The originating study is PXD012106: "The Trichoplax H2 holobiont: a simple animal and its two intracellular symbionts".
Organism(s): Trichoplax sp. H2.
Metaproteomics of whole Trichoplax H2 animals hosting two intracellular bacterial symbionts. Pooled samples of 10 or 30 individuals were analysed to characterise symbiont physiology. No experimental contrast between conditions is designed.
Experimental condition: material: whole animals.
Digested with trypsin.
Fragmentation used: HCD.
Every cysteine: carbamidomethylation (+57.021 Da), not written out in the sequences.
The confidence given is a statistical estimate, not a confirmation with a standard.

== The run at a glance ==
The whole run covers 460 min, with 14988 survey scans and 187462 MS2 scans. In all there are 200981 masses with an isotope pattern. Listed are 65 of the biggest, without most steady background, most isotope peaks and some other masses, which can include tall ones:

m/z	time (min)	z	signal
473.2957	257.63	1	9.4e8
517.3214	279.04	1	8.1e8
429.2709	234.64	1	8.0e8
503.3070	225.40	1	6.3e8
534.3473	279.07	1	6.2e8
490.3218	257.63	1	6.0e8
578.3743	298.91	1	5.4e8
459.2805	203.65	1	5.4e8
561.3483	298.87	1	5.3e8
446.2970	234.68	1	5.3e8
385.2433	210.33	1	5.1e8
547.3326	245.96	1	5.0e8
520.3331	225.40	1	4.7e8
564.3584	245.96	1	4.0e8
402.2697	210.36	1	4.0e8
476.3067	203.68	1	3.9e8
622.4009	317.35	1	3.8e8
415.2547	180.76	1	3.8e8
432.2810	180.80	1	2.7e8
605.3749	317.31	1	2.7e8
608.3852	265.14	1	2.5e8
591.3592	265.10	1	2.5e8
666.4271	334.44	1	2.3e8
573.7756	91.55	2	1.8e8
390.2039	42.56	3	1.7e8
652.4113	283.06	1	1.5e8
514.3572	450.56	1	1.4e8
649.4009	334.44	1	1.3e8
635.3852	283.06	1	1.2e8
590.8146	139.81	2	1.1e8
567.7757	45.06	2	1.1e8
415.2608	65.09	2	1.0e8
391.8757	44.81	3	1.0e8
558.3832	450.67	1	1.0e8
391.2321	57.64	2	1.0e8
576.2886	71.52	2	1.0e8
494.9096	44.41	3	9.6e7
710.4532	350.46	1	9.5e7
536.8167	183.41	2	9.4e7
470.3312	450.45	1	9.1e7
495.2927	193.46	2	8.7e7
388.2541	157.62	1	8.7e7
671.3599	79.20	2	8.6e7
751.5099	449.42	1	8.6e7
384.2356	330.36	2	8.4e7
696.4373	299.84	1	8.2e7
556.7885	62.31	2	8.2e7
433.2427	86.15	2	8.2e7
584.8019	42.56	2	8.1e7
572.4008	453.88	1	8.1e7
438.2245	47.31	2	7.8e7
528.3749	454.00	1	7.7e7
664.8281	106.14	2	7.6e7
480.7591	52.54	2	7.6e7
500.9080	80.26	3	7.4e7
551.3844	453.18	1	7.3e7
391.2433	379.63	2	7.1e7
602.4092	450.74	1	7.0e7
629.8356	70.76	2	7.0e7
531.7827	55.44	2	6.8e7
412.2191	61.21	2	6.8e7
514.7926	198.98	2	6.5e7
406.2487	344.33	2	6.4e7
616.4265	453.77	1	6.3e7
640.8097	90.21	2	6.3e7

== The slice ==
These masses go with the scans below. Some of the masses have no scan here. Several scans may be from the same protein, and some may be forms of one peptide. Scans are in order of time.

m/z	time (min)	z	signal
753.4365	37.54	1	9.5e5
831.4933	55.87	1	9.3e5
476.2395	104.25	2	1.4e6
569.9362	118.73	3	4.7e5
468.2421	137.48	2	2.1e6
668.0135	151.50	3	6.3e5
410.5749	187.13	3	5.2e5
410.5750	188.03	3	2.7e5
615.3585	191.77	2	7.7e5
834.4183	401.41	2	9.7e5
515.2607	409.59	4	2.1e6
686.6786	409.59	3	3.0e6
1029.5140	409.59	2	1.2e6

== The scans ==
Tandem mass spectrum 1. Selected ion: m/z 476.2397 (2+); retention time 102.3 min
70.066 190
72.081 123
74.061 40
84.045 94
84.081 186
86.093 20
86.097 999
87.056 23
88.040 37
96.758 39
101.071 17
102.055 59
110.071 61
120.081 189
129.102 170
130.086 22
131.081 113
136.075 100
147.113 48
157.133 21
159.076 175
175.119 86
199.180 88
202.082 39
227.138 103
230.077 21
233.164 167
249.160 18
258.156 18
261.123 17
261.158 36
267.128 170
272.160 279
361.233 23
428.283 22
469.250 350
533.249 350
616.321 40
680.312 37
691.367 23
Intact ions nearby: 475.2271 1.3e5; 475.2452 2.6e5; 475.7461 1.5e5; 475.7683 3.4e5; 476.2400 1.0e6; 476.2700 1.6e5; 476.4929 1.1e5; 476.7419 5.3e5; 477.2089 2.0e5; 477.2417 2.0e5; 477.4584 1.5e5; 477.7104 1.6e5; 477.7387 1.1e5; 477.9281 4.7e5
Fragment matches: 86.097 (imm L/I) | 469.250 (y5-CH4SO+) | 533.249 (y5+) | 272.160 (b3+) | 70.066 (imm P) | 120.081 (imm F) | 159.076 (b2+) | 267.128 (y5++) | 233.164 (internal-LF-CO) | 131.081 (a2+) | 175.119 (y1+) | 616.321 (y6-CH4SO+) | 680.312 (y6+) | 261.158 (internal-LF) | 258.156 (y2-CH4SO+)
Possible sequences:
1. SALFPGGM[+15.9949]R [95%]
From: glycine hydroxymethyltransferase (TRIADDRAFT_53932, B3RMF1, Trichoplax adhaerens)

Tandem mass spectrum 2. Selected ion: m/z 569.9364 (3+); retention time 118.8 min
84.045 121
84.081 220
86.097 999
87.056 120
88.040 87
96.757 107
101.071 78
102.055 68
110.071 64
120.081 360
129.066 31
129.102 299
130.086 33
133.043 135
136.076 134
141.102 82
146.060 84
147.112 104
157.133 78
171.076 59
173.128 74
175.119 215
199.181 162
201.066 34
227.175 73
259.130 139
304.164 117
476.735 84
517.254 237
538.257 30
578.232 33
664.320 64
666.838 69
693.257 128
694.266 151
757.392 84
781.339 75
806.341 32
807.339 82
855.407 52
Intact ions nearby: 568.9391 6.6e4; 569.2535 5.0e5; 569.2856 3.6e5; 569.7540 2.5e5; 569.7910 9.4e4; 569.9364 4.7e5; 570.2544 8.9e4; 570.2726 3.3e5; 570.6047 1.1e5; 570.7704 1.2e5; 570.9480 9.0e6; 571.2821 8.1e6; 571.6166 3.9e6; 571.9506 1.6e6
Fragment matches: 86.097 (imm L/I) | 120.081 (imm F) | 517.254 (y5+) | 84.081 (imm K-NH3) | 175.119 (y1+) | 259.130 (y5++) | 133.043 (imm C(cam)) | 87.056 (a1+) | 88.040 (imm D) | 666.838 (y13++) | 664.320 (y6+)
Possible sequences:
1. NTCPGDKSALFPGGMR [90%]
From: glycine hydroxymethyltransferase (TRIADDRAFT_53932, B3RMF1, Trichoplax adhaerens)

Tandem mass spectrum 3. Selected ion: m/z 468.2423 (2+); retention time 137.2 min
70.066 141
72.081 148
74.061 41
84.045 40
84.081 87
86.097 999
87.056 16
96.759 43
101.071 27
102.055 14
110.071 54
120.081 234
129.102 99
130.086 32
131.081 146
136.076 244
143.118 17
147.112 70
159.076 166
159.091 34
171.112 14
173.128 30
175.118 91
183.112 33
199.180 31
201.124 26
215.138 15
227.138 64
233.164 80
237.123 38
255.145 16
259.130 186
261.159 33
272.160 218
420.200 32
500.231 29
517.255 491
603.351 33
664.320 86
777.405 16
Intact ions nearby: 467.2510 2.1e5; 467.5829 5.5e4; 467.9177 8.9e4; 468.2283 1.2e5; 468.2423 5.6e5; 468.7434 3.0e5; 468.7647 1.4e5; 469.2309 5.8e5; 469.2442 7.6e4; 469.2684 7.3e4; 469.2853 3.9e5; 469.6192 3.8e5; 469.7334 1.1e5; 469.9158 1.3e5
Against scan 1, this peptide measures about 15.99 Da lighter. Recurring here: that scan's b2+, b3+ and y1+. Shifted by that mass, divided by the ion's charge: that scan's y5+ to 517.255, y5++ to 259.130, y6+ to 664.320.
Fragment matches: 86.097 (imm L/I) | 517.255 (y5+) | 120.081 (imm F) | 272.160 (b3+) | 259.130 (y5++) | 159.076 (b2+) | 131.081 (a2+) | 70.066 (imm P) | 175.118 (y1+) | 664.320 (y6+) | 233.164 (internal-LF-CO) | 261.159 (internal-LF) | 420.200 (y4+) | 500.231 (y5-NH3+) | 777.405 (y7+)
Possible sequences:
1. SALFPGGMR [99%]
From: glycine hydroxymethyltransferase (TRIADDRAFT_53932, B3RMF1, Trichoplax adhaerens)

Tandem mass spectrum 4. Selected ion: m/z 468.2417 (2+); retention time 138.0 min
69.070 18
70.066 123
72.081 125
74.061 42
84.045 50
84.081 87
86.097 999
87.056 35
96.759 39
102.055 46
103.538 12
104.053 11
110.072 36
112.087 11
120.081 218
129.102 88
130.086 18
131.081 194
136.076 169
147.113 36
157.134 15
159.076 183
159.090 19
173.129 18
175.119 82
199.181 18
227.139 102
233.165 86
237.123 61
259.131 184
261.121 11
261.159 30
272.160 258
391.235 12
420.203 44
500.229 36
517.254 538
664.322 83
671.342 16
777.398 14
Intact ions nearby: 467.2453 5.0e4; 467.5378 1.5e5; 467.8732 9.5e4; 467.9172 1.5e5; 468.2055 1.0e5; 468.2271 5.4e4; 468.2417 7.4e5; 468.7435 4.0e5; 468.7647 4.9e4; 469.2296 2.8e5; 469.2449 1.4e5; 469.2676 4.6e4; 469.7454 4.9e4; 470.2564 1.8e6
The same precursor as scan 3. Recurring here: that scan's b2+, b3+, y1+, y4+, y5+, y5++ and y6+.
Fragment matches: 86.097 (imm L/I) | 517.254 (y5+) | 272.160 (b3+) | 120.081 (imm F) | 131.081 (a2+) | 259.131 (y5++) | 159.076 (b2+) | 70.066 (imm P) | 233.165 (internal-LF-CO) | 664.322 (y6+) | 175.119 (y1+) | 420.203 (y4+) | 500.229 (y5-NH3+) | 261.159 (internal-LF) | 104.053 (imm M) | 112.087 (imm R-NH3)
Possible sequences:
1. SALFPGGMR [99%]
From: glycine hydroxymethyltransferase (TRIADDRAFT_53932, B3RMF1, Trichoplax adhaerens)

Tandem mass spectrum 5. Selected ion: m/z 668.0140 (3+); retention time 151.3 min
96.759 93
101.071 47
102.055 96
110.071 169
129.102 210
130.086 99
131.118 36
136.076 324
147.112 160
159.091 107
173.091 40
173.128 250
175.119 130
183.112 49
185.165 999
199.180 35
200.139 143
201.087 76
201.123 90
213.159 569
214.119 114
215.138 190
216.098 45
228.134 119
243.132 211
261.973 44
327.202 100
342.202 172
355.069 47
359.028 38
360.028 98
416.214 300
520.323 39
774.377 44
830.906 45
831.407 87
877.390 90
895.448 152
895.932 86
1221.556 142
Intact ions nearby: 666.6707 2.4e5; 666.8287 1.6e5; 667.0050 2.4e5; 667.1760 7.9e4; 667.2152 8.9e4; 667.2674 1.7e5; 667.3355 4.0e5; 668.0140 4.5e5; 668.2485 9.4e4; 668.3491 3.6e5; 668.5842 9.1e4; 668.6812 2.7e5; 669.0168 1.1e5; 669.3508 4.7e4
Fragment matches: 185.165 (a2+) | 213.159 (b2+) | 416.214 (y4+) | 173.128 (internal-IS-CO) | 243.132 (internal-LE) | 129.102 (y1-H2O+) | 215.138 (internal-LE-CO) | 342.202 (b3+) | 147.112 (y1+) | 895.448 (y16++) | 200.139 (internal-NI-CO) | 1221.556 (y11+) | 228.134 (internal-NI) | 214.119 (internal-VN) | 327.202 (internal-LVN) | 130.086 (y1-NH3+) | 102.055 (imm E) | 201.123 (internal-IS) | 183.112 (internal-IS-H2O) | 216.098 (internal-TN) | 774.377 (y14++)
Possible sequences:
1. VLELVNISTNKNTCPGDK [90%]
From: glycine hydroxymethyltransferase (TRIADDRAFT_53932, B3RMF1, Trichoplax adhaerens)

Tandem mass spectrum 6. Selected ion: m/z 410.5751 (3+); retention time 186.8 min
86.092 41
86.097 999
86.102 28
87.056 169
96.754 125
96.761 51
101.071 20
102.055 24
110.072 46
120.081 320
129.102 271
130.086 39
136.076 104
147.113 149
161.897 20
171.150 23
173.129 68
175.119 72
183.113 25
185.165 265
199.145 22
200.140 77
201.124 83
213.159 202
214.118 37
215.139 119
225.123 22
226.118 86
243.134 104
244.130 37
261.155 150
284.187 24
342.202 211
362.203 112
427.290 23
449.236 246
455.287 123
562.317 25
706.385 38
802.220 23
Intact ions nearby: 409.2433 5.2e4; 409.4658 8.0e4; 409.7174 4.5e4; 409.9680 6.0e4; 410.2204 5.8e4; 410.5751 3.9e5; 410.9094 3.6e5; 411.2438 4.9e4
Against scan 5, this peptide measures about 772.32 Da lighter. The peaks in common include scan 5's b2+, b3+ and y1+. Moved by the same mass: that scan's y11+ to 449.236 (y4+ here).
Fragment matches: 86.097 (imm L/I) | 129.102 (y1-H2O+) | 185.165 (a2+) | 449.236 (y4+) | 342.202 (b3+) | 213.159 (b2+) | 87.056 (imm N) | 261.155 (y2+) | 147.113 (y1+) | 455.287 (b4+) | 215.139 (internal-LE-CO) | 362.203 (y3+) | 243.134 (internal-LE) | 201.124 (internal-IS) | 173.129 (internal-IS-CO) | 130.086 (y1-NH3+) | 214.118 (internal-VN) | 244.130 (y2-NH3+) | 562.317 (y5+) | 183.113 (internal-IS-H2O) | 102.055 (imm E) | 427.290 (a4+) | 225.123 (y4++)
Possible sequences:
1. VLELVNISTNK [99%]
From: glycine hydroxymethyltransferase (TRIADDRAFT_53932, B3RMF1, Trichoplax adhaerens)

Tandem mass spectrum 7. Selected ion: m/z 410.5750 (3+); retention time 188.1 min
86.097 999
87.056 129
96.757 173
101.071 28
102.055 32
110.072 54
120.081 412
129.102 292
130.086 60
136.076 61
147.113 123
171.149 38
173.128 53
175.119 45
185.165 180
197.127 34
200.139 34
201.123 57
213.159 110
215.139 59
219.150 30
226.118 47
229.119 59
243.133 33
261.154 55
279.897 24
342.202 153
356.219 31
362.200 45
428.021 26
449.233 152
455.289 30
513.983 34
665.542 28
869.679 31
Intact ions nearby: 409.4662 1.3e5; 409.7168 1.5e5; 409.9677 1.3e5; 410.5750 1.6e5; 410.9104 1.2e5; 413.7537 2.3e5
Same precursor as scan 6. Shared peaks include scan 6's b2+, b3+, b4+, y1+, y2+, y3+ and y4+.
Fragment matches: 86.097 (imm L/I) | 129.102 (y1-H2O+) | 185.165 (a2+) | 342.202 (b3+) | 449.233 (y4+) | 87.056 (imm N) | 147.113 (y1+) | 213.159 (b2+) | 130.086 (y1-NH3+) | 215.139 (internal-LE-CO) | 201.123 (internal-IS) | 261.154 (y2+) | 173.128 (internal-IS-CO) | 362.200 (y3+) | 243.133 (internal-LE) | 102.055 (imm E) | 356.219 (internal-LEL) | 455.289 (b4+)
Possible sequences:
1. VLELVNISTNK [99%]
From: glycine hydroxymethyltransferase (TRIADDRAFT_53932, B3RMF1, Trichoplax adhaerens)

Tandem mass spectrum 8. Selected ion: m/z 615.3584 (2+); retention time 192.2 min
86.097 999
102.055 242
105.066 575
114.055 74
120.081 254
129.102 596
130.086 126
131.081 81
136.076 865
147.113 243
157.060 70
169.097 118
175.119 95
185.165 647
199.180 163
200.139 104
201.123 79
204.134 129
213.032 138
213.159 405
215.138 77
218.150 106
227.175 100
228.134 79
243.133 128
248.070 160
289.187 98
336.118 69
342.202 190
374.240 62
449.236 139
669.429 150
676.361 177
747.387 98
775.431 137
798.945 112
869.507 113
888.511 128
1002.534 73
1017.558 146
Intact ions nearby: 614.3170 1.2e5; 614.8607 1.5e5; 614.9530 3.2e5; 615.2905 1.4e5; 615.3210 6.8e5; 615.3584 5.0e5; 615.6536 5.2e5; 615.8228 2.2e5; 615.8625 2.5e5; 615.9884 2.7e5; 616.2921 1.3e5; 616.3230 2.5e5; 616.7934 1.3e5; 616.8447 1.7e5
The same neutral mass as scan 7, at another charge, but 4 min later. Shared peaks include scan 7's b2+, b3+, y1+ and y4+.
Fragment matches: 86.097 (imm L/I) | 185.165 (a2+) | 129.102 (y1-H2O+) | 213.159 (b2+) | 147.113 (y1+) | 102.055 (imm E) | 342.202 (b3+) | 676.361 (y6+) | 1017.558 (y9+) | 449.236 (y4+) | 775.431 (y7+) | 888.511 (y8+) | 130.086 (y1-NH3+)
Possible sequences:
1. VLELVNISTNK [99%]
From: glycine hydroxymethyltransferase (TRIADDRAFT_53932, B3RMF1, Trichoplax adhaerens)

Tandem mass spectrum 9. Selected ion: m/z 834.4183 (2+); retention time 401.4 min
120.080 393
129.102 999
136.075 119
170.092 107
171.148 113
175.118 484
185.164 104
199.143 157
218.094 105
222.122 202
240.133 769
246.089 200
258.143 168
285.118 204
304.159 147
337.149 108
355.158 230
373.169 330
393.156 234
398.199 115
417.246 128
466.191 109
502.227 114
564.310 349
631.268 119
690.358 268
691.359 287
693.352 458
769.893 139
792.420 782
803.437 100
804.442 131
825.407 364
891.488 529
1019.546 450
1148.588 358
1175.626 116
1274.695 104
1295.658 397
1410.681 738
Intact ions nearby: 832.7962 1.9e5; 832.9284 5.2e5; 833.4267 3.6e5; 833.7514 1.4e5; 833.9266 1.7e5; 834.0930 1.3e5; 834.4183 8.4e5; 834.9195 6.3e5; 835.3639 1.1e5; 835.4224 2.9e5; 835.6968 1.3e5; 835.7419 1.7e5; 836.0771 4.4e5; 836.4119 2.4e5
Fragment matches: 792.420 (y6+) | 240.133 (b2-H2O+) | 1410.681 (y11+) | 891.488 (y7+) | 175.118 (y1+) | 693.352 (y5+) | 1019.546 (y8+) | 1295.658 (y10+) | 120.080 (imm F) | 825.407 (parent-H2O++) | 1148.588 (y9+) | 564.310 (y4+) | 373.169 (b3+) | 355.158 (b3-H2O+) | 258.143 (b2+) | 199.143 (internal-VV) | 304.159 (y2+) | 769.893 (y12++) | 417.246 (y3+) | 631.268 (b5-H2O+) | 502.227 (b4-H2O+) | 171.148 (internal-VV-CO)
Possible sequences:
1. EKDFEQVVEFIER [99%]
From: glycine hydroxymethyltransferase (TRIADDRAFT_53932, B3RMF1, Trichoplax adhaerens)

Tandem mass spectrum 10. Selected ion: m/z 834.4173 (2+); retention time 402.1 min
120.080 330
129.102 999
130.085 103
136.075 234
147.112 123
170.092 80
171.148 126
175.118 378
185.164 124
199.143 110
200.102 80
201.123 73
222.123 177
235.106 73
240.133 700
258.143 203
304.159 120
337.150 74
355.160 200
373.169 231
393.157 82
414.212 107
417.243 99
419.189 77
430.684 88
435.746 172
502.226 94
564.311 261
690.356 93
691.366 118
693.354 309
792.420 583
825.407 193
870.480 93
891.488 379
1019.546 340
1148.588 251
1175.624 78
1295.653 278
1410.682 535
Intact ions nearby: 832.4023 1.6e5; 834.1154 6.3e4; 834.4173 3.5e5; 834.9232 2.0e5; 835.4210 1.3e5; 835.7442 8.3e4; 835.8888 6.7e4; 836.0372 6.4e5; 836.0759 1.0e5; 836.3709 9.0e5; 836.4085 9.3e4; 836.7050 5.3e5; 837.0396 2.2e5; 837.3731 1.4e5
The same precursor as scan 9. Recurring here: scan 9's y4+, y5+, y6+, y7+, y8+, y9+, y10+ and y11+.
Fragment matches: 240.133 (b2-H2O+) | 792.420 (y6+) | 1410.682 (y11+) | 891.488 (y7+) | 175.118 (y1+) | 1019.546 (y8+) | 120.080 (imm F) | 693.354 (y5+) | 1295.653 (y10+) | 564.311 (y4+) | 1148.588 (y9+) | 373.169 (b3+) | 258.143 (b2+) | 355.160 (b3-H2O+) | 825.407 (parent-H2O++) | 171.148 (internal-VV-CO) | 304.159 (y2+) | 199.143 (internal-VV) | 417.243 (y3+) | 502.226 (b4-H2O+)
Possible sequences:
1. EKDFEQVVEFIER [99%]
From: glycine hydroxymethyltransferase (TRIADDRAFT_53932, B3RMF1, Trichoplax adhaerens)

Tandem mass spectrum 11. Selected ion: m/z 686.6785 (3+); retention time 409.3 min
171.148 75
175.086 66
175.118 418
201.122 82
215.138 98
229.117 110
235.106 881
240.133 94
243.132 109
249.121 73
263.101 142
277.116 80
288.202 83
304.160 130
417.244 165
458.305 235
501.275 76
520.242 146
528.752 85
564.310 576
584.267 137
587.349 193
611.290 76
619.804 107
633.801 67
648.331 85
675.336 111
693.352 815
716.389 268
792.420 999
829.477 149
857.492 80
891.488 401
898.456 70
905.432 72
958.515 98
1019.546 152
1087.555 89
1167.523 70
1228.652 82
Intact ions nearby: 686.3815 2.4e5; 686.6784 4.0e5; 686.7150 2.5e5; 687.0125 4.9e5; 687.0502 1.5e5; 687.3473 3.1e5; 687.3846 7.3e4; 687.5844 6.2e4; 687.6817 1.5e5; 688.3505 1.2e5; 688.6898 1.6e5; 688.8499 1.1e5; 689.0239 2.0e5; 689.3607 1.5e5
Relative to scan 9, this peptide measures about 390.19 Da heavier. Shared peaks include that scan's y1+, y2+, y3+, y4+, y5+, y6+, y7+ and y8+. Shifted by that mass: that scan's b2+ to 648.331 (b5+ here).
Fragment matches: 792.420 (y6+) | 235.106 (a2+) | 693.352 (y5+) | 564.310 (y4+) | 175.118 (y1+) | 891.488 (y7+) | 417.244 (y3+) | 1019.546 (y8+) | 520.242 (b4+) | 263.101 (b2+) | 584.267 (b9++) | 304.160 (y2+) | 675.336 (y5-H2O+) | 229.117 (internal-VE) | 243.132 (internal-IE) | 215.138 (internal-IE-CO) | 648.331 (b5+) | 201.122 (internal-VE-CO) | 277.116 (internal-FE) | 501.275 (y8-H2O++) | 249.121 (internal-FE-CO) | 898.456 (y14++) | 1167.523 (b9+) | 633.801 (b10++)
Possible sequences:
1. DFKEKDFEQVVEFIER [99%]
From: glycine hydroxymethyltransferase (TRIADDRAFT_53932, B3RMF1, Trichoplax adhaerens)
Looks chimeric with: KPVGQVFTLEEIEEGLIR (3+), giving 288.202 (y2+) | 458.305 (y4+) | 587.349 (y5+) | 716.389 (y6+) | 829.477 (y7+) | 958.515 (y8+) | 1087.555 (y9+) | 1228.652 (b11+)

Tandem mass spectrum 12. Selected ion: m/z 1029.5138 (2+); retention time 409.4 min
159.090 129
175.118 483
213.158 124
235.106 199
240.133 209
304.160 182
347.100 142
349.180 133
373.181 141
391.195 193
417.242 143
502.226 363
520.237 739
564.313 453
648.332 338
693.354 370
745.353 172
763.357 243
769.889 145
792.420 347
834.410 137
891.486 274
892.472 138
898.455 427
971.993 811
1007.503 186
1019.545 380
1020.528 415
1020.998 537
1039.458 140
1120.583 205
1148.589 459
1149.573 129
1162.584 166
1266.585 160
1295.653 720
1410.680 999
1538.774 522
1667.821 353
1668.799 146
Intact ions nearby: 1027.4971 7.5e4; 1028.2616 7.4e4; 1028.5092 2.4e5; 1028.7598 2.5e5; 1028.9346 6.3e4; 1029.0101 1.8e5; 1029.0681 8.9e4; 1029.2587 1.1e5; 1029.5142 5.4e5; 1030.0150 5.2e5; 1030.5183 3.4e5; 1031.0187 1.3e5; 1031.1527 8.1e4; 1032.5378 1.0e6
Same neutral mass as scan 11, at another charge and at about the same time. The peaks in common include scan 11's y2+, y3+, y4+, y5+, y6+, y7+, y8+ and y14++.
Fragment matches: 1410.680 (y11+) | 971.993 (y15++) | 520.237 (b4+) | 1295.653 (y10+) | 1020.998 (parent-NH3++) | 1538.774 (y12+) | 175.118 (y1+) | 1148.589 (y9+) | 564.313 (y4+) | 898.455 (y14++) | 1019.545 (y8+) | 693.354 (y5+) | 502.226 (b4-H2O+) | 1667.821 (y13+) | 792.420 (y6+) | 648.332 (b5+) | 891.486 (y7+) | 763.357 (b6+) | 235.106 (a2+) | 391.195 (b3+) | 304.160 (y2+) | 745.353 (b6-H2O+) | 1266.585 (b10+) | 769.889 (y12++) | 417.242 (y3+) | 373.181 (b3-H2O+) | 1039.458 (b8+) | 834.410 (y13++)
Possible sequences:
1. DFKEKDFEQVVEFIER [99%]
From: glycine hydroxymethyltransferase (TRIADDRAFT_53932, B3RMF1, Trichoplax adhaerens)

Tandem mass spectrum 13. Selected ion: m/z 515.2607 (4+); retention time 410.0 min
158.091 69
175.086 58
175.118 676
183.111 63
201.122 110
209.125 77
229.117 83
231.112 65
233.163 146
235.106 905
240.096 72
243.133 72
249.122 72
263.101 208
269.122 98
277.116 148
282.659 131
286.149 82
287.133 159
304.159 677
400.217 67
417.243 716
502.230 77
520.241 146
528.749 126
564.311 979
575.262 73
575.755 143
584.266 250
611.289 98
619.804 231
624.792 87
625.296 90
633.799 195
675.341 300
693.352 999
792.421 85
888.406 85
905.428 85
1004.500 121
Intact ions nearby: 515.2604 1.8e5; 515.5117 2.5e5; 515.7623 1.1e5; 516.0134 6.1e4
Same neutral mass as scan 11, at another charge. Recurring here: that scan's b9++, b10++, y1+, y2+, y3+, y4+, y5+ and y6+.
Fragment matches: 693.352 (y5+) | 564.311 (y4+) | 235.106 (a2+) | 417.243 (y3+) | 304.159 (y2+) | 175.118 (y1+) | 675.341 (y5-H2O+) | 584.266 (b9++) | 263.101 (b2+) | 633.799 (b10++) | 287.133 (y2-NH3+) | 277.116 (internal-FE) | 520.241 (b4+) | 575.755 (b9-NH3++) | 282.659 (y4++) | 201.122 (internal-VE-CO) | 625.296 (b10-H2O++ 13C) | 624.792 (b10-H2O++) | 792.421 (y6+) | 229.117 (internal-VE) | 286.149 (y2-H2O+) | 209.125 (y3++) | 502.230 (b4-H2O+) | 575.262 (b9-H2O++) | 249.122 (internal-FE-CO) | 243.133 (internal-IE) | 158.091 (y1-NH3+) | 400.217 (y3-NH3+)
Possible sequences:
1. DFKEKDFEQVVEFIER [99%]
From: glycine hydroxymethyltransferase (TRIADDRAFT_53932, B3RMF1, Trichoplax adhaerens)

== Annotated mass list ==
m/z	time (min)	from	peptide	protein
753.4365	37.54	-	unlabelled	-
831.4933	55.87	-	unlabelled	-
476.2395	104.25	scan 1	SALFPGGM[+15.9949]R	glycine hydroxymethyltransferase (B3RMF1)
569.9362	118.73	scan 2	NTCPGDKSALFPGGMR	glycine hydroxymethyltransferase (B3RMF1)
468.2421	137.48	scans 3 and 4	SALFPGGMR	glycine hydroxymethyltransferase (B3RMF1)
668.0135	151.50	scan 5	VLELVNISTNKNTCPGDK	glycine hydroxymethyltransferase (B3RMF1)
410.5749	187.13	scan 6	VLELVNISTNK	glycine hydroxymethyltransferase (B3RMF1)
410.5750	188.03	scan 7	VLELVNISTNK	glycine hydroxymethyltransferase (B3RMF1)
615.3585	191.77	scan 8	VLELVNISTNK	glycine hydroxymethyltransferase (B3RMF1)
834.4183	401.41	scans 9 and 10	EKDFEQVVEFIER	glycine hydroxymethyltransferase (B3RMF1)
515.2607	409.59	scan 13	DFKEKDFEQVVEFIER	glycine hydroxymethyltransferase (B3RMF1)
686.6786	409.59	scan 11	DFKEKDFEQVVEFIER	glycine hydroxymethyltransferase (B3RMF1)
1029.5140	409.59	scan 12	DFKEKDFEQVVEFIER	glycine hydroxymethyltransferase (B3RMF1)

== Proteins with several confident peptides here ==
- Scans 1, 2, 3, 4, 5, 6, 7, 8, 9, 10, 11, 12 and 13: 6 peptides of glycine hydroxymethyltransferase (TRIADDRAFT_53932, B3RMF1, Trichoplax adhaerens). These scans cover residues 428-454 and 464-479 of its 532 residues.